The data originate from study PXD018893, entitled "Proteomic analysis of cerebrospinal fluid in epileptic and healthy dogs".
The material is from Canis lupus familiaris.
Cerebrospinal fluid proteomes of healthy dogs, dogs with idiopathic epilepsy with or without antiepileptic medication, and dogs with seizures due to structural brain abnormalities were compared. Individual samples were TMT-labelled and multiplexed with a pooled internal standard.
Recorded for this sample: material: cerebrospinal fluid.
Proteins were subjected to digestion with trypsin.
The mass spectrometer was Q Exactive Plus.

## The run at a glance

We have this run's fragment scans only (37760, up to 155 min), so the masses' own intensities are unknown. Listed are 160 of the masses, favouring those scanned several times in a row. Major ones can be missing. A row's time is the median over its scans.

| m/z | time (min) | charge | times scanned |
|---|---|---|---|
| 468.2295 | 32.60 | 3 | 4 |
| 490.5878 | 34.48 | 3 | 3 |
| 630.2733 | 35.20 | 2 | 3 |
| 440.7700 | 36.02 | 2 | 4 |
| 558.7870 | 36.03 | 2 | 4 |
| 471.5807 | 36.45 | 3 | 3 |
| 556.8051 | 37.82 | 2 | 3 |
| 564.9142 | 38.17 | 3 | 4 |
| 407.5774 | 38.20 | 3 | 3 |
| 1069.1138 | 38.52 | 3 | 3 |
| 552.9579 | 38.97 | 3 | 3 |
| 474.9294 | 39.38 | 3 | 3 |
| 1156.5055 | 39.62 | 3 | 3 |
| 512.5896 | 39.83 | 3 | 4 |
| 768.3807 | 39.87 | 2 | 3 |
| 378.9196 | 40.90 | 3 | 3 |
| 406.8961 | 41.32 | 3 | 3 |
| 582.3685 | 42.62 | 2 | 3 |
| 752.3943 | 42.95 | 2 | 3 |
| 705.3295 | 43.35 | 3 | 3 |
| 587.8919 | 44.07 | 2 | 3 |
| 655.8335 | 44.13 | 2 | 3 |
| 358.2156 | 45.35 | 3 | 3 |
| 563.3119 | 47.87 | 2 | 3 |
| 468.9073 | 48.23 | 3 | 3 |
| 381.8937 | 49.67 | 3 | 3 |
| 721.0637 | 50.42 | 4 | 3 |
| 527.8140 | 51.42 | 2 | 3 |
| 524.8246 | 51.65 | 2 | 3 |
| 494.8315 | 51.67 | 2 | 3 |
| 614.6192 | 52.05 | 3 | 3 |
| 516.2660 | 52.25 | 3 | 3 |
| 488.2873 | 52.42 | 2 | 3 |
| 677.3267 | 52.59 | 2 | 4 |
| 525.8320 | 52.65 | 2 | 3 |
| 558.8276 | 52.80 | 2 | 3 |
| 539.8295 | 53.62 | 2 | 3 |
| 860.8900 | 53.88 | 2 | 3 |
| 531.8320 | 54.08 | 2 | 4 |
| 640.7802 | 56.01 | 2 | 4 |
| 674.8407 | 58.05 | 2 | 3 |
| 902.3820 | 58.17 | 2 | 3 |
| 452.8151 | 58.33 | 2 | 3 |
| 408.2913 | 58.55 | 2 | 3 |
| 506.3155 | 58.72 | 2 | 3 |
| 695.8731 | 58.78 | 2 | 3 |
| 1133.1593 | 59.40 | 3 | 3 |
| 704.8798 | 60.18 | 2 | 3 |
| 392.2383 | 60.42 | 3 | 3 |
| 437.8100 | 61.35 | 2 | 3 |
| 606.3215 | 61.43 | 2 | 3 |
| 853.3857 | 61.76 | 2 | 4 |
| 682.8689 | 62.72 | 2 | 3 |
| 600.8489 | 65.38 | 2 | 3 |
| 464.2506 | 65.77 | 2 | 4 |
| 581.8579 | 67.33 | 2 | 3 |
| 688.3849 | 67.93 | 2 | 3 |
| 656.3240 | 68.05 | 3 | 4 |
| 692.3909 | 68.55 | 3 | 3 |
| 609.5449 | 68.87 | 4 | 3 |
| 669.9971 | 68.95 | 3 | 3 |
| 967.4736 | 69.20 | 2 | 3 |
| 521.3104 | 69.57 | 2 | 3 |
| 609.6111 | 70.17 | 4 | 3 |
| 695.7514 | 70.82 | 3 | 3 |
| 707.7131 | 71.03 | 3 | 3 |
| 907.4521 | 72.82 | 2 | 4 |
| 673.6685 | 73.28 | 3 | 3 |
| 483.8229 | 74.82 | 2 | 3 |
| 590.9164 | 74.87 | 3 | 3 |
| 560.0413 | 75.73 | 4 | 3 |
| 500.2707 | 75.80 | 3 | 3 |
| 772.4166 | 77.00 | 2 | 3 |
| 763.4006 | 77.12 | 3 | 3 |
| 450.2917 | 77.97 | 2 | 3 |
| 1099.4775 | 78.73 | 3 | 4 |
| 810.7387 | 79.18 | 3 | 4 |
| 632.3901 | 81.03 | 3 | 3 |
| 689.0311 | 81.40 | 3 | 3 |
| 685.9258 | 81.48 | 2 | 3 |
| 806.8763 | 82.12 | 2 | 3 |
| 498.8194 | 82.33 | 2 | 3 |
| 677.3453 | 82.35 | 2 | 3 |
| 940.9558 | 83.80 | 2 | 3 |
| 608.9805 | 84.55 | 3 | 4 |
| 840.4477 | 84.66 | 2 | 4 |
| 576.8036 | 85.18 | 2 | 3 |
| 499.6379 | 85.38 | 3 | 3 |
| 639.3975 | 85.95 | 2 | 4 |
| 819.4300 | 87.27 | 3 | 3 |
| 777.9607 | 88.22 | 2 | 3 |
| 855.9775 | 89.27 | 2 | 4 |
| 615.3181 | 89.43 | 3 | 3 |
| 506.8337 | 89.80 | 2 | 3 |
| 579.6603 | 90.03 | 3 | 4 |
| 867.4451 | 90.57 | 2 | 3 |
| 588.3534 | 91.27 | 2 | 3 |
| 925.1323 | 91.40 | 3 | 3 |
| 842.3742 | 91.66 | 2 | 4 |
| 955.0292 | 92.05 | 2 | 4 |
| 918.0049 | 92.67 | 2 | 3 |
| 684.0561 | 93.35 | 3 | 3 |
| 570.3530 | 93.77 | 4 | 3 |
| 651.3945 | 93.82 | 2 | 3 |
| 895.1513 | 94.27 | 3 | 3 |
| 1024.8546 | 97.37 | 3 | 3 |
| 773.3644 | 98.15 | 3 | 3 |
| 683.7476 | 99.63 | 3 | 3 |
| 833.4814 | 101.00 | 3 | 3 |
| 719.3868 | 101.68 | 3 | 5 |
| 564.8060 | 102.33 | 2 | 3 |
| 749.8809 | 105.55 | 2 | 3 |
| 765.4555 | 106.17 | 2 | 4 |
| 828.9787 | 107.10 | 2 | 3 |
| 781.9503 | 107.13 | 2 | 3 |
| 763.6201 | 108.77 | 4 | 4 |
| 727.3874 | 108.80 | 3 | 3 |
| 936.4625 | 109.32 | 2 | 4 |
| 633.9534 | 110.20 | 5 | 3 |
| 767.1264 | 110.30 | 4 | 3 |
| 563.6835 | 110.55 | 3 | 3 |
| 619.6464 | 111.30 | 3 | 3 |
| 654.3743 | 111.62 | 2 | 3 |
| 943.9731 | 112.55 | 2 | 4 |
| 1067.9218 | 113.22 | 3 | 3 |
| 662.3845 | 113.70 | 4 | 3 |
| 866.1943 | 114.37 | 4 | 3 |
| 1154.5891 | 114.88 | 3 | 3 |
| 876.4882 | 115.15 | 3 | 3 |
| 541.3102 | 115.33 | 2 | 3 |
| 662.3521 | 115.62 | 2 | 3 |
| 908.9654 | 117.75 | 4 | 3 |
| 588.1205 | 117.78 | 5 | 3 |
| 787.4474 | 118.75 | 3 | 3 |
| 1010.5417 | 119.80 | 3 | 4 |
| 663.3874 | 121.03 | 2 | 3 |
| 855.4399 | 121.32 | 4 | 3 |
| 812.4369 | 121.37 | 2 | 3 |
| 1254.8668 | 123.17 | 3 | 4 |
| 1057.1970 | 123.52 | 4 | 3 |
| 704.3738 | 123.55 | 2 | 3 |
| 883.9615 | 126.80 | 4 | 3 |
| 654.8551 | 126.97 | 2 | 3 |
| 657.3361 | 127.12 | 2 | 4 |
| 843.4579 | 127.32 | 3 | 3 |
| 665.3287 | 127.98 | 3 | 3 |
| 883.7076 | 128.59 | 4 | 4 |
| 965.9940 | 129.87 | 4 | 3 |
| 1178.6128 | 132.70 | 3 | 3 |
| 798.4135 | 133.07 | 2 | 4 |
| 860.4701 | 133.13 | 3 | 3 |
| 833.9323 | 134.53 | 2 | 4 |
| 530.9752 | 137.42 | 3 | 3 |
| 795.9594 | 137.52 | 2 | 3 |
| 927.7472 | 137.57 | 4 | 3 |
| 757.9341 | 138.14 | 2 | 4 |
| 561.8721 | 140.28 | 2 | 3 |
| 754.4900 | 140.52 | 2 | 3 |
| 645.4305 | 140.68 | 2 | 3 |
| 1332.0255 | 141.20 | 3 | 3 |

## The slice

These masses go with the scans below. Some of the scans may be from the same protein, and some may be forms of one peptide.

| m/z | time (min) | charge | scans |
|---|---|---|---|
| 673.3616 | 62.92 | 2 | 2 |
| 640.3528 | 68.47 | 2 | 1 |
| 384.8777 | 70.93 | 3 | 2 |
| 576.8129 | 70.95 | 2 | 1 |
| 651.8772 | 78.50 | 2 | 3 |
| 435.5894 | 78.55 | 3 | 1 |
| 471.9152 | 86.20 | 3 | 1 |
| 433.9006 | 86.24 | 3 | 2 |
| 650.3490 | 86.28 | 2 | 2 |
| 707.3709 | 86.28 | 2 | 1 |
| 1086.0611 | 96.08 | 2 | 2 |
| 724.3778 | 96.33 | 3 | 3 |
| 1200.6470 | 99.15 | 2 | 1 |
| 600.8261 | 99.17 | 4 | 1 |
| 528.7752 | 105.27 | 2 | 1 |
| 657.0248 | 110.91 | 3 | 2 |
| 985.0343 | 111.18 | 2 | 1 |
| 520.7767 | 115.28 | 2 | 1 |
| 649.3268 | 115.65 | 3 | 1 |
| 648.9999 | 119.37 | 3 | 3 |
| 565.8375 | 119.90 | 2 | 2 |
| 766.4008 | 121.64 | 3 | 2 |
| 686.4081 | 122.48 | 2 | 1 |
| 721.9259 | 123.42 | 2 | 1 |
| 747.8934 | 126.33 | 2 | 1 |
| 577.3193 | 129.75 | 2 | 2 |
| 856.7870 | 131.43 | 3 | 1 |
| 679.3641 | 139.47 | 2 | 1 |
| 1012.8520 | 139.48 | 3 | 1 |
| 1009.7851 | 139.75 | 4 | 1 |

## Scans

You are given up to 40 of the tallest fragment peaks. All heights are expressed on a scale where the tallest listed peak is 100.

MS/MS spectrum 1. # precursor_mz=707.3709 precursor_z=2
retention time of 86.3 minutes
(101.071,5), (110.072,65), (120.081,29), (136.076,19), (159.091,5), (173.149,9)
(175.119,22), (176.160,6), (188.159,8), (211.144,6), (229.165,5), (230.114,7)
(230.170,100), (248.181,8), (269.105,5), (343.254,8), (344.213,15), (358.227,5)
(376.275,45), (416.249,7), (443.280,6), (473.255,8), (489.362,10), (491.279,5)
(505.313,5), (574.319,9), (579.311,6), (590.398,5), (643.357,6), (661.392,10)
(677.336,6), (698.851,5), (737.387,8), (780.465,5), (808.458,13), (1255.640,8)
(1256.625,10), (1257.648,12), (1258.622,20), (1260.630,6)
Putative peptide: [+229.1629]-NFLGFHMYR (0.99)
Source protein: Angiotensinogen (AGT, A0A8C0NFU3)
Fragment ions: 230.170 [cleaved tag]; 110.072 [immonium H]; 120.081 [immonium F]; 175.119 [y1]; 136.076 [immonium Y]; 344.213 [b1]; 808.458 [b5]; 661.392 [b4]; 473.255 [b6 2+]; 780.465 [a5]; 491.279 [b2]; 698.851 [parent-NH3 2+]

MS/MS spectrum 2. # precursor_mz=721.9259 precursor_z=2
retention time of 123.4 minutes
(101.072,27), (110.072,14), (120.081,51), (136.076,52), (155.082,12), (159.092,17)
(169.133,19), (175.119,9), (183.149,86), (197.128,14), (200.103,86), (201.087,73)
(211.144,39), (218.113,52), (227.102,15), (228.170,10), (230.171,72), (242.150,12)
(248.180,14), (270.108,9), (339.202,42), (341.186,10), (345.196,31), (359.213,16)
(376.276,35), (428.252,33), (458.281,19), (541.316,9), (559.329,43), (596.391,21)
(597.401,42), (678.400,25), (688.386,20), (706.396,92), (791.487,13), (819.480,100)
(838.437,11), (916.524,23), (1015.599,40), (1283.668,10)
Putative peptide: [+229.1629]-DLTFLPVPIQA (0.99)
Source protein: Angiotensinogen (AGT, A0A8C0NFU3)
Fragment ions: 819.480 [b5]; 706.396 [b4]; 183.149 [internal LP-CO]; 200.103 [y2-H2O]; 201.087 [y2-NH3]; 230.171 [cleaved tag]; 218.113 [y2]; 120.081 [immonium F]; 559.329 [b3]; 339.202 [internal PIQ]; 1015.599 [b7]; 211.144 [internal LP]; 428.252 [y4]; 345.196 [b1]; 101.072 [immonium Q]; 678.400 [a4]; 916.524 [b6]; 688.386 [b4-H2O]; 169.133 [internal PV-CO]; 458.281 [b2]; 197.128 [internal PV]; 791.487 [a5]; 242.150 [internal IQ]; 541.316 [b3-H2O]

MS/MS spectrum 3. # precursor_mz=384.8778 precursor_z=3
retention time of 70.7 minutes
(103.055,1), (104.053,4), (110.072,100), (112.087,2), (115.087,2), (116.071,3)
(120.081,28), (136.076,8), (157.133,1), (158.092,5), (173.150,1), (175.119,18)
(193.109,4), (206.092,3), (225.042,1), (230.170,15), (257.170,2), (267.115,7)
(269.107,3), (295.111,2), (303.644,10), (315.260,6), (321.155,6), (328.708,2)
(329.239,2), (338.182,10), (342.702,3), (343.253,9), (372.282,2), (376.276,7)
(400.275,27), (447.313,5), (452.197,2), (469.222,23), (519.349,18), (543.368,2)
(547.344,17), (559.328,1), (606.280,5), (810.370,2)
Against scan 1, the neutral mass is about 261.12 Da lighter. Recurring here: that scan's y1. Moved by the same mass, divided by the ion's charge: scan 1's b4 to 400.275 (b2 here), b5 to 547.344 (b3 here), b6 2+ to 342.702 (b4 2+ here).
Putative peptide: [+229.1629]-LGFHMYR (0.99)
Source protein: Angiotensinogen (AGT, A0A8C0NFU3)
Fragment ions: 110.072 [immonium H]; 120.081 [immonium F]; 400.275 [b2]; 469.222 [y3]; 175.119 [y1]; 519.349 [a3]; 547.344 [b3]; 230.170 [cleaved tag]; 303.644 [y4 2+]; 338.182 [y2]; 343.253 [b1]; 136.076 [immonium Y]; 267.115 [internal MY-CO]; 321.155 [y2-NH3]; 315.260 [a1]; 158.092 [y1-NH3]; 606.280 [y4]; 104.053 [immonium M]; 342.702 [b4 2+]; 269.107 [internal HM]; 810.370 [y6]; 372.282 [a2]; 295.111 [internal MY]; 112.087 [immonium R-NH3]; 452.197 [y3-NH3]

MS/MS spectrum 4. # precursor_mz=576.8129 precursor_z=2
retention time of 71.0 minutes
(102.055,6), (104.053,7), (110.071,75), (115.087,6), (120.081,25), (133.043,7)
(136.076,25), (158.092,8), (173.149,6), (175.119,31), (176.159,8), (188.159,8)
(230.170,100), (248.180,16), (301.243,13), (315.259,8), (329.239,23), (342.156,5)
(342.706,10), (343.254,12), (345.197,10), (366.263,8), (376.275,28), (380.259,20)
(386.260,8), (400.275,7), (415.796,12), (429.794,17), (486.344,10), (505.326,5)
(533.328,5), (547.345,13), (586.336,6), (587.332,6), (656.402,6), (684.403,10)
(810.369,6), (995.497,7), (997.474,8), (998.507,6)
The same neutral mass as scan 3, in a different charge state and at about the same time. Recurring here: that scan's b1, b2, b3, b4 2+, y1 and y6.
Putative peptide: [+229.1629]-LGFHMYR (0.95)
Source protein: Angiotensinogen (AGT, A0A8C0NFU3)
Fragment ions: 230.170 [cleaved tag]; 110.071 [immonium H]; 175.119 [y1]; 136.076 [immonium Y]; 120.081 [immonium F]; 547.345 [b3]; 343.254 [b1]; 684.403 [b4]; 342.706 [b4 2+]; 158.092 [y1-NH3]; 315.259 [a1]; 400.275 [b2]; 104.053 [immonium M]; 810.369 [y6]; 342.156 [internal GFH]

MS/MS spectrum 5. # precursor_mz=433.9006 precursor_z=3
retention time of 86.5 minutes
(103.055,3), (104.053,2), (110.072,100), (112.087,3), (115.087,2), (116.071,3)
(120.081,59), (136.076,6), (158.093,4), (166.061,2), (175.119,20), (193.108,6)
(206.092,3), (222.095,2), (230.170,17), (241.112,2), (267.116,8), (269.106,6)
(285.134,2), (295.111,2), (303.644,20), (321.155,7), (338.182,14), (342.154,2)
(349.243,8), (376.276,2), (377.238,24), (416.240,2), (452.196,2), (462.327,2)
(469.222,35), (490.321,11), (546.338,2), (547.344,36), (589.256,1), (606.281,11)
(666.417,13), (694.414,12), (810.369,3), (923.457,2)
Against scan 1, the neutral mass is about 114.05 Da lighter. Shared peaks include scan 1's y1. Moved by the same mass, divided by the ion's charge: scan 1's b2 to 377.238 (b1 here), b4 to 547.344 (b3 here), b5 to 694.414 (b4 here), b6 2+ to 416.240 (b5 2+ here).
Putative peptide: [+229.1629]-FLGFHMYR (0.99)
Source protein: Angiotensinogen (AGT, A0A8C0NFU3)
Fragment ions: 110.072 [immonium H]; 120.081 [immonium F]; 547.344 [b3]; 469.222 [y3]; 377.238 [b1]; 303.644 [y4 2+]; 175.119 [y1]; 230.170 [cleaved tag]; 338.182 [y2]; 666.417 [a4]; 694.414 [b4]; 490.321 [b2]; 606.281 [y4]; 349.243 [a1]; 267.116 [internal MY-CO]; 321.155 [y2-NH3]; 269.106 [internal HM]; 136.076 [immonium Y]; 158.093 [y1-NH3]; 810.369 [y6]; 112.087 [immonium R-NH3]; 462.327 [a2]; 452.196 [y3-NH3]; 285.134 [internal FH]; 342.154 [internal GFH]; 416.240 [b5 2+]; 104.053 [immonium M]; 295.111 [internal MY]; 241.112 [internal HM-CO]; 923.457 [y7]; 589.256 [y4-NH3]

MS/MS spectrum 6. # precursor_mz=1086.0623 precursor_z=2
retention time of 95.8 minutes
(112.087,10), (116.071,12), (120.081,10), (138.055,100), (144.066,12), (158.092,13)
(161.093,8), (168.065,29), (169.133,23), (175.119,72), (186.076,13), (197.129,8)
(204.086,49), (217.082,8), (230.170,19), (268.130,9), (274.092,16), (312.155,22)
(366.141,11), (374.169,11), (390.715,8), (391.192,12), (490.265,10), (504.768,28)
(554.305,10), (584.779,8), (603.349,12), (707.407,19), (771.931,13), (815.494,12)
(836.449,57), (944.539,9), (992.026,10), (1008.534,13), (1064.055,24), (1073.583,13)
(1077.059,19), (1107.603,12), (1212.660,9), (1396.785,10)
Putative peptide: TSPVDEEALREELVLVSER (0.99)
Source protein: Angiotensinogen (AGT, A0A8C0NFU3)
Fragment ions: 175.119 [y1]; 836.449 [y14 2+]; 169.133 [internal PV-CO]; 312.155 [internal PVD]; 707.407 [y12 2+]; 1077.059 [parent-H2O 2+]; 771.931 [y13 2+]; 158.092 [y1-NH3]; 1073.583 [y9]; 815.494 [y7]; 391.192 [y3]; 603.349 [y5]; 374.169 [y3-NH3]; 112.087 [immonium R-NH3]; 1396.785 [y12-NH3]; 490.265 [y4]; 992.026 [y17 2+]; 268.130 [b3-H2O]; 1212.660 [y10-NH3]; 944.539 [y8]; 197.129 [internal PV]; 161.093 [a2]; 217.082 [internal SE]

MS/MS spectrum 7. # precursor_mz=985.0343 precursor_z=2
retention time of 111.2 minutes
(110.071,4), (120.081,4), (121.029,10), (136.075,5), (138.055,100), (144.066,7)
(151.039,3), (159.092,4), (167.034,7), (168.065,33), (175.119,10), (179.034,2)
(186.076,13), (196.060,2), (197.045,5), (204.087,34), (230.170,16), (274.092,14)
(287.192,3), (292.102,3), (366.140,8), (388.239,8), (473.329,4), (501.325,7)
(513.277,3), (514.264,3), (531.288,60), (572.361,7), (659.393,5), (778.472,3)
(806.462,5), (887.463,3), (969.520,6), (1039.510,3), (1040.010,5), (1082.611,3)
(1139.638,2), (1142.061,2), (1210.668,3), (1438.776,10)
Putative peptide: [+229.1629]-GTLASFYLGALDPTASR (0.99)
Source protein: Angiotensinogen (AGT, A0A8C0NFU3)
Fragment ions: 531.288 [y5]; 230.170 [cleaved tag]; 1438.776 [b12]; 175.119 [y1]; 388.239 [b2]; 501.325 [b3]; 572.361 [b4]; 969.520 [b7]; 806.462 [b6]; 659.393 [b5]; 136.075 [immonium Y]; 120.081 [immonium F]; 473.329 [a3]; 514.264 [y5-NH3]; 1082.611 [b8]; 287.192 [b1]; 513.277 [y5-H2O]; 887.463 [y9]; 1210.668 [b10]; 778.472 [a6]; 1139.638 [b9]

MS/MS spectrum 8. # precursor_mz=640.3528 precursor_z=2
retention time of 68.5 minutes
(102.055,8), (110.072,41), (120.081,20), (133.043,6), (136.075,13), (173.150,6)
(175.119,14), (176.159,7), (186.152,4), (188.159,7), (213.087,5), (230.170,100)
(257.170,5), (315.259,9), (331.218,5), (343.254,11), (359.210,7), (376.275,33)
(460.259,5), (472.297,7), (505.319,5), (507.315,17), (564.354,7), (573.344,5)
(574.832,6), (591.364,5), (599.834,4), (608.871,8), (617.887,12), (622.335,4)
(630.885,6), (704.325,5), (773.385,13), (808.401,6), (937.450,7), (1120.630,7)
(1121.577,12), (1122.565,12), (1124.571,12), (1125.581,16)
Putative peptide: [+229.1629]-LEGEDK[+229.1629]M (0.90)
Source protein: Angiotensinogen (AGT, A0A8C0NFU3)
Fragment ions: 230.170 [cleaved tag]; 507.315 [y2]; 773.385 [b5]; 343.254 [b1]; 315.259 [a1]; 102.055 [immonium E]; 472.297 [b2]; 937.450 [y6]; 808.401 [y5]; 622.335 [y3]

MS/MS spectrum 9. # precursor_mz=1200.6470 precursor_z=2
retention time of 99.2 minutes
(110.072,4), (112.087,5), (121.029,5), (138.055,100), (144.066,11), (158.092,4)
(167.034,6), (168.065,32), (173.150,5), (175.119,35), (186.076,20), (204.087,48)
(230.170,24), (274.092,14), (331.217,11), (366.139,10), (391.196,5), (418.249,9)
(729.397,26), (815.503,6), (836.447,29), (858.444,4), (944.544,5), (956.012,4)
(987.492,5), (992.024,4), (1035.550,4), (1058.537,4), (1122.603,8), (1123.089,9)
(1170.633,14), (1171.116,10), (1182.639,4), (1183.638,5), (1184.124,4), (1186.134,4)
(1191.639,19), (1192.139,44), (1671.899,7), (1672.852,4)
Relative to scan 6, this peptide measures about 229.17 Da heavier. Recurring here: that scan's y1, y3, y7, y8, y14 2+ and y17 2+.
Putative peptide: [+229.1629]-TSPVDEEALREELVLVSER (0.99)
Source protein: Angiotensinogen (AGT, A0A8C0NFU3)
Fragment ions: 1192.139 [parent-NH3 2+]; 175.119 [y1]; 836.447 [y14 2+]; 729.397 [b5]; 230.170 [cleaved tag]; 1191.639 [parent-H2O 2+]; 331.217 [b1]; 418.249 [b2]; 1671.899 [y14]; 815.503 [y7]; 987.492 [b7]; 391.196 [y3]; 944.544 [y8]; 112.087 [immonium R-NH3]; 956.012 [b15 2+]; 1035.550 [y18 2+]; 858.444 [b6]; 158.092 [y1-NH3]; 1058.537 [b8]; 992.024 [y17 2+]

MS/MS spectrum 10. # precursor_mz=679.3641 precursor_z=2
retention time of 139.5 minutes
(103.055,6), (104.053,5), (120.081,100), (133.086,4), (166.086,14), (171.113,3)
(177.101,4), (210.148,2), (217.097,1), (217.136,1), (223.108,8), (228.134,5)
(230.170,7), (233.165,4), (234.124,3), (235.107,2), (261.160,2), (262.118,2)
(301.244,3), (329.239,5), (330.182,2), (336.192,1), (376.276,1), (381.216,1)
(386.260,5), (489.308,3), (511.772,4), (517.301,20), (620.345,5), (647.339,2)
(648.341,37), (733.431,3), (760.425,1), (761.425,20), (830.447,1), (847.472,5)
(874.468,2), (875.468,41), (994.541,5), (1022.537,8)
Putative peptide: [+229.1629]-VGMMLNFLGF (0.99)
Source protein: Angiotensinogen (AGT, A0A8C0NFU3)
Fragment ions: 120.081 [immonium F]; 875.468 [b6]; 648.341 [b4]; 761.425 [b5]; 517.301 [b3]; 166.086 [y1]; 223.108 [y2]; 1022.537 [b7]; 230.170 [cleaved tag]; 386.260 [b2]; 620.345 [a4]; 104.053 [immonium M]; 228.134 [internal LN]; 994.541 [a7]; 847.472 [a6]; 329.239 [b1]; 233.165 [internal FL-CO]; 489.308 [a3]; 733.431 [a5]; 234.124 [internal NF-CO]; 171.113 [internal LG]; 301.244 [a1]; 261.160 [internal FL]; 262.118 [internal NF]; 336.192 [y3]

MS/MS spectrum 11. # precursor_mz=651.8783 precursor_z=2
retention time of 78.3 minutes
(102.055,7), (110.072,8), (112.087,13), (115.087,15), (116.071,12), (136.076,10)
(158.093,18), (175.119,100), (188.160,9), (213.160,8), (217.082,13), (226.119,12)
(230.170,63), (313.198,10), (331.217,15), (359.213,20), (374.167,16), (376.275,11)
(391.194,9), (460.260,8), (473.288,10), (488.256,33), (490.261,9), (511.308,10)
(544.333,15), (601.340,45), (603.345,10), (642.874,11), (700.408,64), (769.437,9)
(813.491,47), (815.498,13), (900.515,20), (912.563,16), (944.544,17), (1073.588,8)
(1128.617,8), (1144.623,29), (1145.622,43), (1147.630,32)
Compared with scan 6, this peptide measures about 868.37 Da lighter. The peaks in common include that scan's y1, y3, y4, y5, y7 and y8.
Putative peptide: [+229.1629]-EELVLVSER (0.99)
Source protein: Angiotensinogen (AGT, A0A8C0NFU3)
Fragment ions: 175.119 [y1]; 700.408 [b4]; 230.170 [cleaved tag]; 813.491 [b5]; 601.340 [b3]; 488.256 [b2]; 359.213 [b1]; 158.093 [y1-NH3]; 944.544 [y8]; 912.563 [b6]; 374.167 [y3-NH3]; 331.217 [a1]; 815.498 [y7]; 217.082 [internal SE]; 112.087 [immonium R-NH3]; 642.874 [parent-H2O 2+]; 603.345 [y5]; 391.194 [y3]; 490.261 [y4]; 213.160 [internal LV]; 460.260 [a2]; 102.055 [immonium E]

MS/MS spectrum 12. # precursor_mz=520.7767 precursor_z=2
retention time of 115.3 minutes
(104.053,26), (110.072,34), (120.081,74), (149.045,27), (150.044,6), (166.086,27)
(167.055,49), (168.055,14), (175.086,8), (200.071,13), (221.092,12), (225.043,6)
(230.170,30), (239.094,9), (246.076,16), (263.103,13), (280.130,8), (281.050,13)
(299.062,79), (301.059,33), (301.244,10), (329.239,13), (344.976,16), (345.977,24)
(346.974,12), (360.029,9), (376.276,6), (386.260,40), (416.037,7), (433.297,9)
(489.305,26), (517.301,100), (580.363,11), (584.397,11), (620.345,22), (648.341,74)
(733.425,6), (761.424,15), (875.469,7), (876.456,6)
Compared with scan 10, this peptide measures about 317.17 Da lighter. Shared peaks include scan 10's b1, b2, b3, b4, b5, b6 and y1.
Putative peptide: [+229.1629]-VGMMLNF (0.99)
Source protein: Angiotensinogen (AGT, A0A8C0NFU3)
Fragment ions: 517.301 [b3]; 120.081 [immonium F]; 648.341 [b4]; 386.260 [b2]; 230.170 [cleaved tag]; 166.086 [y1]; 489.305 [a3]; 104.053 [immonium M]; 620.345 [a4]; 761.424 [b5]; 329.239 [b1]; 263.103 [y2-NH3]; 301.244 [a1]; 280.130 [y2]; 875.469 [b6]

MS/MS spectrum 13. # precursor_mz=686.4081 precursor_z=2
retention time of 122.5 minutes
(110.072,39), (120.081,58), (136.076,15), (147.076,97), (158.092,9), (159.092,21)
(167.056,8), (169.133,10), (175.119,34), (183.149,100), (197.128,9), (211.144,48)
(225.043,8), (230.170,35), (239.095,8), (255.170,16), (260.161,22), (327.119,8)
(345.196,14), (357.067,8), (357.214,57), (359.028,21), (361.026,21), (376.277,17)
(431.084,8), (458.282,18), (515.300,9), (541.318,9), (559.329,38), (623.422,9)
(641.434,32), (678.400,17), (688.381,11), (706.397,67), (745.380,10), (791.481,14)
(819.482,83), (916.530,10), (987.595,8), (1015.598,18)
Relative to scan 2, the neutral mass is about 71.04 Da lighter. Recurring here: scan 2's b1, b2, b3, b4, b5, b6 and b7. Moved by the same mass: that scan's y2 to 147.076 (y1 here), y4 to 357.214 (y3 here).
Putative peptide: [+229.1629]-DLTFLPVPIQ (0.99)
Source protein: Angiotensinogen (AGT, A0A8C0NFU3)
Fragment ions: 183.149 [internal LP-CO]; 147.076 [y1]; 819.482 [b5]; 706.397 [b4]; 120.081 [immonium F]; 357.214 [y3]; 211.144 [internal LP]; 559.329 [b3]; 230.170 [cleaved tag]; 260.161 [y2]; 458.282 [b2]; 1015.598 [b7]; 678.400 [a4]; 791.481 [a5]; 345.196 [b1]; 688.381 [b4-H2O]; 916.530 [b6]; 169.133 [internal PV-CO]; 197.128 [internal PV]; 541.318 [b3-H2O]

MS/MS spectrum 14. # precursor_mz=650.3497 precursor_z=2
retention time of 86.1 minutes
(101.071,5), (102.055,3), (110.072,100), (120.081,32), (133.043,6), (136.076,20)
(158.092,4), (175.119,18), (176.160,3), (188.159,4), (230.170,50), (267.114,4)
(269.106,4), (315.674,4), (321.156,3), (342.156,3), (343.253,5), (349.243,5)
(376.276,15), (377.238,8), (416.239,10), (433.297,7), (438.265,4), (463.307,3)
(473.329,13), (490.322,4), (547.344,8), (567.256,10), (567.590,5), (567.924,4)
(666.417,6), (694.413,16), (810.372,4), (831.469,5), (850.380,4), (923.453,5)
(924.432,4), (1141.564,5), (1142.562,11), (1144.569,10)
The same neutral mass as scan 5, in a different charge state and at about the same time. Recurring here: that scan's b1, b2, b3, b4, b5 2+, y1, y6 and y7.
Putative peptide: [+229.1629]-FLGFHMYR (0.99)
Source protein: Angiotensinogen (AGT, A0A8C0NFU3)
Fragment ions: 110.072 [immonium H]; 230.170 [cleaved tag]; 120.081 [immonium F]; 136.076 [immonium Y]; 175.119 [y1]; 694.413 [b4]; 416.239 [b5 2+]; 547.344 [b3]; 377.238 [b1]; 666.417 [a4]; 349.243 [a1]; 831.469 [b5]; 923.453 [y7]; 269.106 [internal HM]; 810.372 [y6]; 490.322 [b2]; 158.092 [y1-NH3]; 321.156 [y2-NH3]; 342.156 [internal GFH]

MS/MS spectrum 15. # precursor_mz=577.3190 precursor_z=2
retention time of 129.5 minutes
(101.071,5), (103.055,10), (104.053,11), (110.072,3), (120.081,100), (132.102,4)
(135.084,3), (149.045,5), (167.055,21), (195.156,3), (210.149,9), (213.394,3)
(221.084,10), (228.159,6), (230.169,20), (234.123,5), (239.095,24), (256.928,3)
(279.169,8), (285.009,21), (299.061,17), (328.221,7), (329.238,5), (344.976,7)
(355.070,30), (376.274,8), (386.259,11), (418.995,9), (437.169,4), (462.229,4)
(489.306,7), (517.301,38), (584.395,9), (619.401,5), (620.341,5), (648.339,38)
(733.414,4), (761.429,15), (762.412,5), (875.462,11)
Against scan 12, this peptide measures about 113.08 Da heavier. The peaks in common include scan 12's b1, b2, b3, b4, b5 and b6. Moved by the same mass: scan 12's y1 to 279.169 (y2 here).
Putative peptide: [+229.1629]-VGMMLNFL (0.99)
Source protein: Angiotensinogen (AGT, A0A8C0NFU3)
Fragment ions: 120.081 [immonium F]; 648.339 [b4]; 517.301 [b3]; 230.169 [cleaved tag]; 761.429 [b5]; 386.259 [b2]; 875.462 [b6]; 104.053 [immonium M]; 279.169 [y2]; 489.306 [a3]; 329.238 [b1]; 620.341 [a4]; 132.102 [y1]

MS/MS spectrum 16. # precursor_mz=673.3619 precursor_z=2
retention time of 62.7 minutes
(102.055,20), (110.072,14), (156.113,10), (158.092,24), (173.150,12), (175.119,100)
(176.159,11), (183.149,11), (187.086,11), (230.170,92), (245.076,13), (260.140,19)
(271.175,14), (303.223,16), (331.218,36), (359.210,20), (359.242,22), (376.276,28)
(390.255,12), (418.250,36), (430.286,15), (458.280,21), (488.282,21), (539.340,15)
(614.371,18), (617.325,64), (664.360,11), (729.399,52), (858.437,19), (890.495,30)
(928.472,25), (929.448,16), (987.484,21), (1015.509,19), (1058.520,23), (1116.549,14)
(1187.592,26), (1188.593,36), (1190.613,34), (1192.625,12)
Compared with scan 9, the neutral mass is about 1054.57 Da lighter. Shared peaks include scan 9's b1, b2, b5, b6, b7, b8 and y1. Shifted by that mass: that scan's y14 to 617.325 (y5 here).
Putative peptide: [+229.1629]-TSPVDEEALR (0.99)
Source protein: Angiotensinogen (AGT, A0A8C0NFU3)
Fragment ions: 175.119 [y1]; 230.170 [cleaved tag]; 617.325 [y5]; 729.399 [b5]; 418.250 [b2]; 331.218 [b1]; 928.472 [y8]; 158.092 [y1-NH3]; 1058.520 [b8]; 359.242 [y3]; 987.484 [b7]; 488.282 [y4]; 102.055 [immonium E]; 858.437 [b6]; 1015.509 [y9]; 614.371 [b4]; 303.223 [a1]; 271.175 [y2-NH3]; 245.076 [internal DE]; 390.255 [a2]; 664.360 [parent-H2O 2+]

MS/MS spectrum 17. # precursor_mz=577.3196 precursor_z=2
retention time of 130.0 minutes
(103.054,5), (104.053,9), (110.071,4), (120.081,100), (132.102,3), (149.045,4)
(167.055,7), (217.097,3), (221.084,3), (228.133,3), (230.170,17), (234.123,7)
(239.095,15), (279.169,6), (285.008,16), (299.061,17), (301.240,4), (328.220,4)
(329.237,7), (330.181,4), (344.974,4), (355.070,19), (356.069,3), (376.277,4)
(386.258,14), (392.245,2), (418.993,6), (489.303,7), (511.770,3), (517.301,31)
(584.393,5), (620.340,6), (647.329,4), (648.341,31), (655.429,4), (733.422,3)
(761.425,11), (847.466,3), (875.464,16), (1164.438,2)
The same precursor as scan 15. Shared peaks include scan 15's b1, b2, b3, b4, b5, b6, y1 and y2.
Putative peptide: [+229.1629]-VGMMLNFL (0.99)
Source protein: Angiotensinogen (AGT, A0A8C0NFU3)
Fragment ions: 120.081 [immonium F]; 648.341 [b4]; 517.301 [b3]; 230.170 [cleaved tag]; 875.464 [b6]; 386.258 [b2]; 761.425 [b5]; 104.053 [immonium M]; 489.303 [a3]; 329.237 [b1]; 620.340 [a4]; 279.169 [y2]; 301.240 [a1]; 847.466 [a6]; 228.133 [internal LN]; 132.102 [y1]

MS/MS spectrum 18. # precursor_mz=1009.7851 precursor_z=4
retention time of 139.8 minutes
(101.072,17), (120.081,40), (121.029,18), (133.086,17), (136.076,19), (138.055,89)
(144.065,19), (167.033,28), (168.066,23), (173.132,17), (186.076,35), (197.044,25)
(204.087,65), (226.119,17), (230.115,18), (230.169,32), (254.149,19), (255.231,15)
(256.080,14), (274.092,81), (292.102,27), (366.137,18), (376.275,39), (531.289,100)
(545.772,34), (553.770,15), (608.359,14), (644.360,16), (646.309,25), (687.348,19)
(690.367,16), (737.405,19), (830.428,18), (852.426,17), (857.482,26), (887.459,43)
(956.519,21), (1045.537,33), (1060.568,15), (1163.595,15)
Putative peptide: [+229.1629]-M[+15.9949]LSESQNAASGTILSPTTLFGTLASFYLGALDPTASR at M+2 (0.35) or [+229.1629]-MLSESQNAASGTILSP[+15.9949]TTLFGTLASFYLGALDPTASR at M+2 (0.20)
Source protein: Angiotensinogen (AGT, A0A8C0NFU3), if the peptide is right
Fragment ions, taking the likeliest candidate: 531.289 [y5]; 887.459 [y9]; 120.081 [immonium F]; 230.169 [cleaved tag]; 646.309 [y6]; 136.076 [immonium Y]; 830.428 [y8]; 1163.595 [y11]

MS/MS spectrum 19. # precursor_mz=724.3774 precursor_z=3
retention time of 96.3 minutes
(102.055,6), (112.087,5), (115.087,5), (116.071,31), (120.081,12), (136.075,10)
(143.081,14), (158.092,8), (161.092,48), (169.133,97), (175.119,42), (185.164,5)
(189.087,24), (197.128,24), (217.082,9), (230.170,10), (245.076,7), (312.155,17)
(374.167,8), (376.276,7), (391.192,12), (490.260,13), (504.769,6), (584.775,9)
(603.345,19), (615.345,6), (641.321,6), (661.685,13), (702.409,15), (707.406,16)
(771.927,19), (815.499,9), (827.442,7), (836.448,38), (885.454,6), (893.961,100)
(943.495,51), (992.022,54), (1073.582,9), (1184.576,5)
The same neutral mass as scan 6, in a different charge state. Shared peaks include scan 6's y4, y5, y7, y9, y12 2+, y13 2+, y14 2+ and y17 2+.
Putative peptide: TSPVDEEALREELVLVSER (0.99)
Source protein: Angiotensinogen (AGT, A0A8C0NFU3)
Fragment ions: 893.961 [y15 2+]; 169.133 [internal PV-CO]; 992.022 [y17 2+]; 943.495 [y16 2+]; 161.092 [a2]; 175.119 [y1]; 836.448 [y14 2+]; 189.087 [b2]; 197.128 [internal PV]; 603.345 [y5]; 771.927 [y13 2+]; 312.155 [internal PVD]; 707.406 [y12 2+]; 702.409 [y6]; 490.260 [y4]; 661.685 [y17 3+]; 391.192 [y3]; 1073.582 [y9]; 815.499 [y7]; 217.082 [internal SE]; 374.167 [y3-NH3]; 158.092 [y1-NH3]; 245.076 [internal DE]; 827.442 [y14-H2O 2+]; 102.055 [immonium E]; 615.345 [y10 2+]; 885.454 [y15-NH3 2+]; 112.087 [immonium R-NH3]

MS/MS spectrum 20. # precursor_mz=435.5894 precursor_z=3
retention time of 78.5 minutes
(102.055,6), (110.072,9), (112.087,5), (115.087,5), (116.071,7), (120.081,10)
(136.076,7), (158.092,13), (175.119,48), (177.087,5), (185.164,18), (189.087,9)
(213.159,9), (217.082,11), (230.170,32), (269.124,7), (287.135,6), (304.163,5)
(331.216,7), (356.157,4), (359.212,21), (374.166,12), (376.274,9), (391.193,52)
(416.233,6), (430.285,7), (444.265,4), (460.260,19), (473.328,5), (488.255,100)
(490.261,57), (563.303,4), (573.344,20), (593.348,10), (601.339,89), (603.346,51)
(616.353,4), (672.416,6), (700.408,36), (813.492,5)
Putative peptide: [+229.1629]-EELVLVSER at M+2 (0.99)
Source protein: Angiotensinogen (AGT, A0A8C0NFU3)
Fragment ions: 488.255 [b2]; 601.339 [b3]; 490.261 [y4]; 391.193 [y3]; 603.346 [y5]; 175.119 [y1]; 700.408 [b4]; 230.170 [cleaved tag]; 359.212 [b1]; 573.344 [a3]; 460.260 [a2]; 185.164 [internal LV-CO]; 158.092 [y1-NH3]; 374.166 [y3-NH3]; 217.082 [internal SE]; 189.087 [internal SE-CO]; 213.159 [internal LV]; 331.216 [a1]; 672.416 [a4]; 287.135 [y2-NH3]; 102.055 [immonium E]; 813.492 [b5]; 304.163 [y2]; 112.087 [immonium R-NH3]

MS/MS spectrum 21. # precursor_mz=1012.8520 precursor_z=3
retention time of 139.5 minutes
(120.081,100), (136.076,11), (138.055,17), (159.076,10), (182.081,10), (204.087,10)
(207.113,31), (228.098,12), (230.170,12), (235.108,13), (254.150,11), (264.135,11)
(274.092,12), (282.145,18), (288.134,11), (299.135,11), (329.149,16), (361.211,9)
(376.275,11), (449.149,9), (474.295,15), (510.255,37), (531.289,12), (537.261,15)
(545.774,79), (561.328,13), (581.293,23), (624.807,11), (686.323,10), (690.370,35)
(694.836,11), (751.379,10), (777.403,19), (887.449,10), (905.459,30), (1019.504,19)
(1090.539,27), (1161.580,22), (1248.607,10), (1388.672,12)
Putative peptide: [+229.1629]-MLSESQNAASGTILSPTTLFGTLASFY (0.90)
Source protein: Angiotensinogen (AGT, A0A8C0NFU3)
Fragment ions: 120.081 [immonium F]; 690.370 [b4]; 207.113 [internal SF-CO]; 905.459 [b6]; 1090.539 [b8]; 1161.580 [b9]; 1019.504 [b7]; 777.403 [b5]; 329.149 [y2]; 474.295 [b2]; 235.108 [internal SF]; 561.328 [b3]; 1388.672 [b12-H2O]; 230.170 [cleaved tag]; 136.076 [immonium Y]; 887.449 [b6-H2O]; 1248.607 [b10]; 182.081 [y1]; 159.076 [internal AS]; 361.211 [b1]

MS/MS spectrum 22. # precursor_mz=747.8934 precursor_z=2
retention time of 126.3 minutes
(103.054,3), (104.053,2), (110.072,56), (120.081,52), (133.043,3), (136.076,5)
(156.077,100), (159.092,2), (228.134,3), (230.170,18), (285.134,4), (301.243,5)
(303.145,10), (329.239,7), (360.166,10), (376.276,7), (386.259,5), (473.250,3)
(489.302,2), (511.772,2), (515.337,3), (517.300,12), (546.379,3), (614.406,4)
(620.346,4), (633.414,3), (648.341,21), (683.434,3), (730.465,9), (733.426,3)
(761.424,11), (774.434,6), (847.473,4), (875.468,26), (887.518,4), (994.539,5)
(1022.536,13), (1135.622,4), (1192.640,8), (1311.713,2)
Relative to scan 10, the neutral mass is about 137.06 Da heavier. Recurring here: that scan's b1, b2, b3, b4, b5, b6 and b7. Shifted by that mass: that scan's y1 to 303.145 (y2 here), y2 to 360.166 (y3 here), y3 to 473.250 (y4 here).
Putative peptide: [+229.1629]-VGMMLNFLGFH (0.99)
Source protein: Angiotensinogen (AGT, A0A8C0NFU3)
Fragment ions: 156.077 [y1]; 110.072 [immonium H]; 120.081 [immonium F]; 875.468 [b6]; 648.341 [b4]; 230.170 [cleaved tag]; 1022.536 [b7]; 517.300 [b3]; 761.424 [b5]; 360.166 [y3]; 303.145 [y2]; 1192.640 [b9]; 329.239 [b1]; 994.539 [a7]; 301.243 [a1]; 386.259 [b2]; 620.346 [a4]; 1135.622 [b8]; 847.473 [a6]; 285.134 [y2-H2O]; 473.250 [y4]; 228.134 [internal LN]; 733.426 [a5]; 104.053 [immonium M]; 489.302 [a3]

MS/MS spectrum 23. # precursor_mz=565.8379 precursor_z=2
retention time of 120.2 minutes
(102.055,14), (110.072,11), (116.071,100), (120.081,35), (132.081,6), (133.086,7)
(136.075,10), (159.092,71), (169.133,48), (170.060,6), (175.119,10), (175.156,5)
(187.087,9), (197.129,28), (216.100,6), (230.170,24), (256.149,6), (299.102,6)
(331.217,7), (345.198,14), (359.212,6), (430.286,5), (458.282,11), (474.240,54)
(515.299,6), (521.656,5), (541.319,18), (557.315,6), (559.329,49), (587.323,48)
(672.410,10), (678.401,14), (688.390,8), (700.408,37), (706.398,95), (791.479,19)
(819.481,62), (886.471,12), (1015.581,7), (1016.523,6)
Against scan 13, this peptide measures about 241.14 Da lighter. The peaks in common include scan 13's b1, b2, b3, b4 and b5. Moved by the same mass: that scan's y3 to 116.071 (y1 here).
Putative peptide: [+229.1629]-DLTFLPVP (0.99)
Source protein: Angiotensinogen (AGT, A0A8C0NFU3)
Fragment ions: 116.071 [y1]; 706.398 [b4]; 819.481 [b5]; 559.329 [b3]; 120.081 [immonium F]; 197.129 [y2-H2O]; 230.170 [cleaved tag]; 541.319 [b3-H2O]; 678.401 [a4]; 345.198 [b1]; 458.282 [b2]; 688.390 [b4-H2O]; 430.286 [a2]

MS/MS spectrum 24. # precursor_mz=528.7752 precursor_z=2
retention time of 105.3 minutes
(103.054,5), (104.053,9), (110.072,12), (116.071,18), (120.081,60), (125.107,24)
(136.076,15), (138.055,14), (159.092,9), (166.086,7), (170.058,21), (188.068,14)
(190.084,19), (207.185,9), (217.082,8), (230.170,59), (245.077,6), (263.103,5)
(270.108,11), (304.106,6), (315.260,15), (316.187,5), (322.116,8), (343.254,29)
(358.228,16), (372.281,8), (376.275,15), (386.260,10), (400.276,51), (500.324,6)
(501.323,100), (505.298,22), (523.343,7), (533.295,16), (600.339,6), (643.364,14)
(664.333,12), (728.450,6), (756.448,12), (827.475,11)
Compared with scan 12, this peptide measures about 16.00 Da heavier. Recurring here: that scan's b2 and y1. Moved by the same mass: scan 12's b3 to 533.295, b4 to 664.333.
Putative peptide: [+229.1629]-VGM[+15.9949]MLNF (0.60)
Source protein: Angiotensinogen (AGT, A0A8C0NFU3), if the peptide is right
Fragment ions: 120.081 [immonium F]; 230.170 [cleaved tag]; 505.298 [a3]; 533.295 [b3]; 664.333 [b4]; 386.260 [b2]; 104.053 [immonium M]; 166.086 [y1]; 600.339 [b4-CH4SO]; 263.103 [y2-NH3]

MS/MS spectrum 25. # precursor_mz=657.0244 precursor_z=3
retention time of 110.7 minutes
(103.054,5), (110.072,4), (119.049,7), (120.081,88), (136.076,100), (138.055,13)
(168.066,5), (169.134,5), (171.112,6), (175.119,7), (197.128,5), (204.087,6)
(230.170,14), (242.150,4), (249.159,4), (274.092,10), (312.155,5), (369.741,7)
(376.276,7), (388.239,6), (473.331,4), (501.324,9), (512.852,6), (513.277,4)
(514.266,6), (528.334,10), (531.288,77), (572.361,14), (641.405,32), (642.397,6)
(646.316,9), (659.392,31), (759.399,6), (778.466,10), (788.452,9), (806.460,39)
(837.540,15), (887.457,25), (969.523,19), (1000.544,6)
The same neutral mass as scan 7, in a different charge state. Shared peaks include that scan's b3, b4, b5, b6, b7, y1, y5 and y9.
Putative peptide: [+229.1629]-GTLASFYLGALDPTASR (0.99)
Source protein: Angiotensinogen (AGT, A0A8C0NFU3)
Fragment ions: 136.076 [immonium Y]; 120.081 [immonium F]; 531.288 [y5]; 806.460 [b6]; 659.392 [b5]; 887.457 [y9]; 969.523 [b7]; 572.361 [b4]; 230.170 [cleaved tag]; 778.466 [a6]; 788.452 [b6-H2O]; 501.324 [b3]; 646.316 [y6]; 175.119 [y1]; 171.112 [internal LG]; 1000.544 [y10]; 759.399 [y7]; 514.266 [y5-NH3]; 388.239 [b2]; 513.277 [y5-H2O]; 473.331 [a3]; 242.150 [internal LGA]

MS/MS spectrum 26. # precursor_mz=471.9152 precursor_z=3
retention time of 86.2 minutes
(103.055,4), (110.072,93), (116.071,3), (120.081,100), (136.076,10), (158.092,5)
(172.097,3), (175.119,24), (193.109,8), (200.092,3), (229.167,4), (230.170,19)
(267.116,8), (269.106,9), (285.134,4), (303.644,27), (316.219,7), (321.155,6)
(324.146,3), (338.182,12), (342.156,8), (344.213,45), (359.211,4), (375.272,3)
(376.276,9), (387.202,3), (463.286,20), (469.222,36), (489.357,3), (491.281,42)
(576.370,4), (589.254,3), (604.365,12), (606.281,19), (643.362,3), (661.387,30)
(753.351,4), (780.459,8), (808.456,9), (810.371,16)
The same neutral mass as scan 1, at another charge and at about the same time. The peaks in common include scan 1's b1, b2, b4, b5 and y1.
Putative peptide: [+229.1629]-NFLGFHMYR (0.99)
Source protein: Angiotensinogen (AGT, A0A8C0NFU3)
Fragment ions: 120.081 [immonium F]; 110.072 [immonium H]; 344.213 [b1]; 491.281 [b2]; 469.222 [y3]; 661.387 [b4]; 303.644 [y4 2+]; 175.119 [y1]; 463.286 [a2]; 606.281 [y4]; 230.170 [cleaved tag]; 810.371 [y6]; 604.365 [b3]; 338.182 [y2]; 136.076 [immonium Y]; 269.106 [internal HM]; 808.456 [b5]; 342.156 [internal GFH]; 780.459 [a5]; 316.219 [a1]; 321.155 [y2-NH3]; 158.092 [y1-NH3]; 576.370 [a3]; 753.351 [y5]; 285.134 [internal FH]; 589.254 [y4-NH3]

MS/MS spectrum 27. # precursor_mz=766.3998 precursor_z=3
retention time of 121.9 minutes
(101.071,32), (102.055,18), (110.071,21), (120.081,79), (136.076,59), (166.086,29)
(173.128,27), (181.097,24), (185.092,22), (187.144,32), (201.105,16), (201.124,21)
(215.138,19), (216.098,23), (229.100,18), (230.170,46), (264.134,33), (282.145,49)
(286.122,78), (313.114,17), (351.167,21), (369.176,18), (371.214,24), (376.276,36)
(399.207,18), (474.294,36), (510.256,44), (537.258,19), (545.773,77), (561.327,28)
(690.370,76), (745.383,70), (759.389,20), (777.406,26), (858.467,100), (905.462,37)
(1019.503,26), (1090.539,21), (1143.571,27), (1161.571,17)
Compared with scan 21, this peptide measures about 739.36 Da lighter. Recurring here: that scan's b2, b3, b4, b5, b6, b7, b8 and b9.
Putative peptide: [+229.1629]-MLSESQNAASGTILSPTTLF (0.90)
Source protein: Angiotensinogen (AGT, A0A8C0NFU3)
Fragment ions: 120.081 [immonium F]; 690.370 [b4]; 230.170 [cleaved tag]; 905.462 [b6]; 474.294 [b2]; 101.071 [immonium Q]; 166.086 [y1]; 561.327 [b3]; 1143.571 [b9-H2O]; 777.406 [b5]; 1019.503 [b7]; 216.098 [internal ASG]; 1090.539 [b8]; 759.389 [b5-H2O]; 102.055 [immonium E]; 1161.571 [b9]

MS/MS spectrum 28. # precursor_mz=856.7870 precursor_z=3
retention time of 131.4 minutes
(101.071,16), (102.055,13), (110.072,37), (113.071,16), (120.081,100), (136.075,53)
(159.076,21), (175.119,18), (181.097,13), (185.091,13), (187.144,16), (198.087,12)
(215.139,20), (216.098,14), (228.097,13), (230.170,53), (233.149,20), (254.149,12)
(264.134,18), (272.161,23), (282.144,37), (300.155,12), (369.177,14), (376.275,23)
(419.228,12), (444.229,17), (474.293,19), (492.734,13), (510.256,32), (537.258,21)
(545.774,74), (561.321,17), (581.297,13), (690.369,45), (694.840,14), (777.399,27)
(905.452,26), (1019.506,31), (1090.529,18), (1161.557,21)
Against scan 27, this peptide measures about 271.16 Da heavier. Shared peaks include that scan's b2, b3, b4, b5, b6, b7, b8 and b9.
Putative peptide: [+229.1629]-MLSESQNAASGTILSPTTLFGTL (0.90)
Source protein: Angiotensinogen (AGT, A0A8C0NFU3)
Fragment ions: 120.081 [immonium F]; 230.170 [cleaved tag]; 690.369 [b4]; 282.144 [internal PTT-H2O]; 1019.506 [b7]; 777.399 [b5]; 905.452 [b6]; 272.161 [y3-H2O]; 1161.557 [b9]; 233.149 [y2]; 215.139 [y2-H2O]; 474.293 [b2]; 1090.529 [b8]; 561.321 [b3]; 101.071 [immonium Q]; 216.098 [internal ASG]; 102.055 [immonium E]; 419.228 [y4-H2O]; 300.155 [internal PTT]; 198.087 [internal ASG-H2O]

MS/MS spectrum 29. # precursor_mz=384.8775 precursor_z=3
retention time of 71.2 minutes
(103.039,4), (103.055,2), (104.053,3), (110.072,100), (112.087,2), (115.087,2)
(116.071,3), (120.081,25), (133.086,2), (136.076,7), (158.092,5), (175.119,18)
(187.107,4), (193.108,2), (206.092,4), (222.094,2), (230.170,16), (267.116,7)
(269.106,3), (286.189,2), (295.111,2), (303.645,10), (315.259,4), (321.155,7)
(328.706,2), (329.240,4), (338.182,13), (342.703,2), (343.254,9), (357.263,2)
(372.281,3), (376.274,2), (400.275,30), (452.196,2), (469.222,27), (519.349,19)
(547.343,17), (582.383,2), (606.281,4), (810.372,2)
Same neutral mass as scan 4, at another charge and at about the same time. Recurring here: scan 4's b1, b2, b3, b4 2+, y1 and y6.
Putative peptide: [+229.1629]-LGFHMYR (0.99)
Source protein: Angiotensinogen (AGT, A0A8C0NFU3)
Fragment ions: 110.072 [immonium H]; 400.275 [b2]; 469.222 [y3]; 120.081 [immonium F]; 519.349 [a3]; 175.119 [y1]; 547.343 [b3]; 230.170 [cleaved tag]; 338.182 [y2]; 303.645 [y4 2+]; 343.254 [b1]; 267.116 [internal MY-CO]; 136.076 [immonium Y]; 321.155 [y2-NH3]; 158.092 [y1-NH3]; 606.281 [y4]; 315.259 [a1]; 104.053 [immonium M]; 269.106 [internal HM]; 372.281 [a2]; 810.372 [y6]; 452.196 [y3-NH3]; 295.111 [internal MY]; 112.087 [immonium R-NH3]; 342.703 [b4 2+]

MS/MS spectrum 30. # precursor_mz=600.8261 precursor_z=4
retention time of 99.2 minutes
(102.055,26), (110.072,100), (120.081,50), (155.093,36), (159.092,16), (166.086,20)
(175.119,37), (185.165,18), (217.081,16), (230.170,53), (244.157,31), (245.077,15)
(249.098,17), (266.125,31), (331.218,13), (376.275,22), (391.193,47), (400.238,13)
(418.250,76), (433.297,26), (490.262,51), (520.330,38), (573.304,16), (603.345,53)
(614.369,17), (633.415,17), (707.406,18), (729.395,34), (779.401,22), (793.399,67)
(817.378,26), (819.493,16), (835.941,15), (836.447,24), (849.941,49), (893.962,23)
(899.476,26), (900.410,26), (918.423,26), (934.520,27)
Same neutral mass as scan 9, at another charge and at about the same time. The peaks in common include that scan's b1, b2, b5, y1, y3 and y14 2+.
Putative peptide: [+229.1629]-TSPVDEEALREELVLVSER (0.99)
Source protein: Angiotensinogen (AGT, A0A8C0NFU3)
Fragment ions: 418.250 [b2]; 793.399 [b12 2+]; 603.345 [y5]; 230.170 [cleaved tag]; 490.262 [y4]; 849.941 [b13 2+]; 391.193 [y3]; 175.119 [y1]; 729.395 [b5]; 102.055 [immonium E]; 899.476 [b14 2+]; 836.447 [y14 2+]; 893.962 [y15 2+]; 707.406 [y12 2+]; 614.369 [b4]; 217.081 [internal SE]; 245.077 [internal DE]; 331.218 [b1]; 400.238 [b2-H2O]

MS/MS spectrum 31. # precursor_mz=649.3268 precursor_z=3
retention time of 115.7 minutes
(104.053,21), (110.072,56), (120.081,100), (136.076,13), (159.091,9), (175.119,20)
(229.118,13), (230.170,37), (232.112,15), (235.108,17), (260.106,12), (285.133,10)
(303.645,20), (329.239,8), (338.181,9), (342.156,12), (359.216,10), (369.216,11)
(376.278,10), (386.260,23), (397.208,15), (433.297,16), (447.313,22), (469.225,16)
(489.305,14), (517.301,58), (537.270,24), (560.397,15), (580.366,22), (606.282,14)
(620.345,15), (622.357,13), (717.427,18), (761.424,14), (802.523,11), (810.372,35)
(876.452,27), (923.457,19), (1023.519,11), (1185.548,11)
Against scan 22, this peptide measures about 451.19 Da heavier. Recurring here: scan 22's b1, b2, b3 and b5.
Putative peptide: [+229.1629]-VGMMLN[+0.9840]FLGFHMYR (0.99)
Source protein: Angiotensinogen (AGT, A0A8C0NFU3)
Fragment ions: 120.081 [immonium F]; 517.301 [b3]; 110.072 [immonium H]; 230.170 [cleaved tag]; 810.372 [y6]; 876.452 [b6]; 386.260 [b2]; 104.053 [immonium M]; 303.645 [y4 2+]; 175.119 [y1]; 923.457 [y7]; 469.225 [y3]; 489.305 [a3]; 761.424 [b5]; 606.282 [y4]; 136.076 [immonium Y]; 229.118 [internal LN[+0.9840]]; 342.156 [internal GFH]; 1185.548 [y9]; 1023.519 [b7]; 285.133 [internal FH]; 338.181 [y2]; 329.239 [b1]

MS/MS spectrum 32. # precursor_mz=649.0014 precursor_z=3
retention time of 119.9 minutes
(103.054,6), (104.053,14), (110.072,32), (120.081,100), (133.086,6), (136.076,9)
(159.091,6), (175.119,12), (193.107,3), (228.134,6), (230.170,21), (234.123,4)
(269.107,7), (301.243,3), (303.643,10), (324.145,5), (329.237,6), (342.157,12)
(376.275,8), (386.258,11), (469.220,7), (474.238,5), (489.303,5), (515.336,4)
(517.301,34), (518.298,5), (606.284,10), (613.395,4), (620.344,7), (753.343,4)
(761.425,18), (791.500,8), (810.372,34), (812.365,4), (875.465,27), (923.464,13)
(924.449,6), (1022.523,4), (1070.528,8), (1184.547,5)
Relative to scan 31, this peptide measures about 0.98 Da lighter. The peaks in common include that scan's b3, b5, y1, y3, y4, y4 2+, y6 and y7. Shifted by that mass: scan 31's b6 to 875.465, b7 to 1022.523, y9 to 1184.547.
Putative peptide: [+229.1629]-VGMMLNFLGFHMYR (0.99)
Source protein: Angiotensinogen (AGT, A0A8C0NFU3)
Fragment ions: 120.081 [immonium F]; 810.372 [y6]; 517.301 [b3]; 110.072 [immonium H]; 875.465 [b6]; 230.170 [cleaved tag]; 761.425 [b5]; 104.053 [immonium M]; 923.464 [y7]; 342.157 [internal GFH]; 175.119 [y1]; 386.258 [b2]; 606.284 [y4]; 303.643 [y4 2+]; 136.076 [immonium Y]; 1070.528 [y8]; 269.107 [internal HM]; 469.220 [y3]; 228.134 [internal LN]; 329.237 [b1]; 489.303 [a3]; 1184.547 [y9]; 1022.523 [b7]; 753.343 [y5]; 301.243 [a1]

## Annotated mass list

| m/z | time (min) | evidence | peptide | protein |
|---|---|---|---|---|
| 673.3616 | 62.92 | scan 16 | [+229.1629]-TSPVDEEALR | AGT |
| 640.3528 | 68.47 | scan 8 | [+229.1629]-LEGEDK[+229.1629]M | AGT |
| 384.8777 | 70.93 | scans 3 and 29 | [+229.1629]-LGFHMYR | AGT |
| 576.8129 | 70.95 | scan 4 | [+229.1629]-LGFHMYR | AGT |
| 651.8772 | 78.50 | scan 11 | [+229.1629]-EELVLVSER | AGT |
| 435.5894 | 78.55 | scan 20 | [+229.1629]-EELVLVSER at M+2 | AGT |
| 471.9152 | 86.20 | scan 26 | [+229.1629]-NFLGFHMYR | AGT |
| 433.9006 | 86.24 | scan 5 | [+229.1629]-FLGFHMYR | AGT |
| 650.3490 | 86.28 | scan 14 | [+229.1629]-FLGFHMYR | AGT |
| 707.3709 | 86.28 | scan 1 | [+229.1629]-NFLGFHMYR | AGT |
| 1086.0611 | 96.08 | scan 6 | TSPVDEEALREELVLVSER | AGT |
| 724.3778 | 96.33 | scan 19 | TSPVDEEALREELVLVSER | AGT |
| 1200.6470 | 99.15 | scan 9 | [+229.1629]-TSPVDEEALREELVLVSER | AGT |
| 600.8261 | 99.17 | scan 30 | [+229.1629]-TSPVDEEALREELVLVSER | AGT |
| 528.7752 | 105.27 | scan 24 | [+229.1629]-VGM[+15.9949]MLNF (uncertain) | AGT, if the peptide is right |
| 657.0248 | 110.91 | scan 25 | [+229.1629]-GTLASFYLGALDPTASR | AGT |
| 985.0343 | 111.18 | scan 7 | [+229.1629]-GTLASFYLGALDPTASR | AGT |
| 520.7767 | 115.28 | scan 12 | [+229.1629]-VGMMLNF | AGT |
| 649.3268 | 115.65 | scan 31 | [+229.1629]-VGMMLN[+0.9840]FLGFHMYR | AGT |
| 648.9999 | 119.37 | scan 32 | [+229.1629]-VGMMLNFLGFHMYR | AGT |
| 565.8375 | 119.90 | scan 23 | [+229.1629]-DLTFLPVP | AGT |
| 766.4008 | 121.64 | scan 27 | [+229.1629]-MLSESQNAASGTILSPTTLF | AGT |
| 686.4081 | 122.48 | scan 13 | [+229.1629]-DLTFLPVPIQ | AGT |
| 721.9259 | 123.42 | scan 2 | [+229.1629]-DLTFLPVPIQA | AGT |
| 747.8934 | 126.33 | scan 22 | [+229.1629]-VGMMLNFLGFH | AGT |
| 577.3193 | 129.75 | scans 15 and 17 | [+229.1629]-VGMMLNFL | AGT |
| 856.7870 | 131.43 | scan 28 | [+229.1629]-MLSESQNAASGTILSPTTLFGTL | AGT |
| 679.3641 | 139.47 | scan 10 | [+229.1629]-VGMMLNFLGF | AGT |
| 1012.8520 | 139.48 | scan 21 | [+229.1629]-MLSESQNAASGTILSPTTLFGTLASFY | AGT |
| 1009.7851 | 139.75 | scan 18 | [+229.1629]-M[+15.9949]LSESQNAASGTILSPTTLFGTLASFYLGALDPTASR at M+2 (only a guess) | AGT, if the peptide is right |

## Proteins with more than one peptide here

- Scans 1, 2, 3, 4, 5, 6, 7, 8, 9, 10, 11, 12, 13, 14, 15, 16, 17, 19, 20, 21, 22, 23, 25, 26, 27, 28, 29, 30, 31 and 32: 19 peptides of Angiotensinogen (AGT, A0A8C0NFU3). These scans cover residues 117-127, 129-154 and 159-209 of its 539 residues. Scans 18 and 24 may belong here too.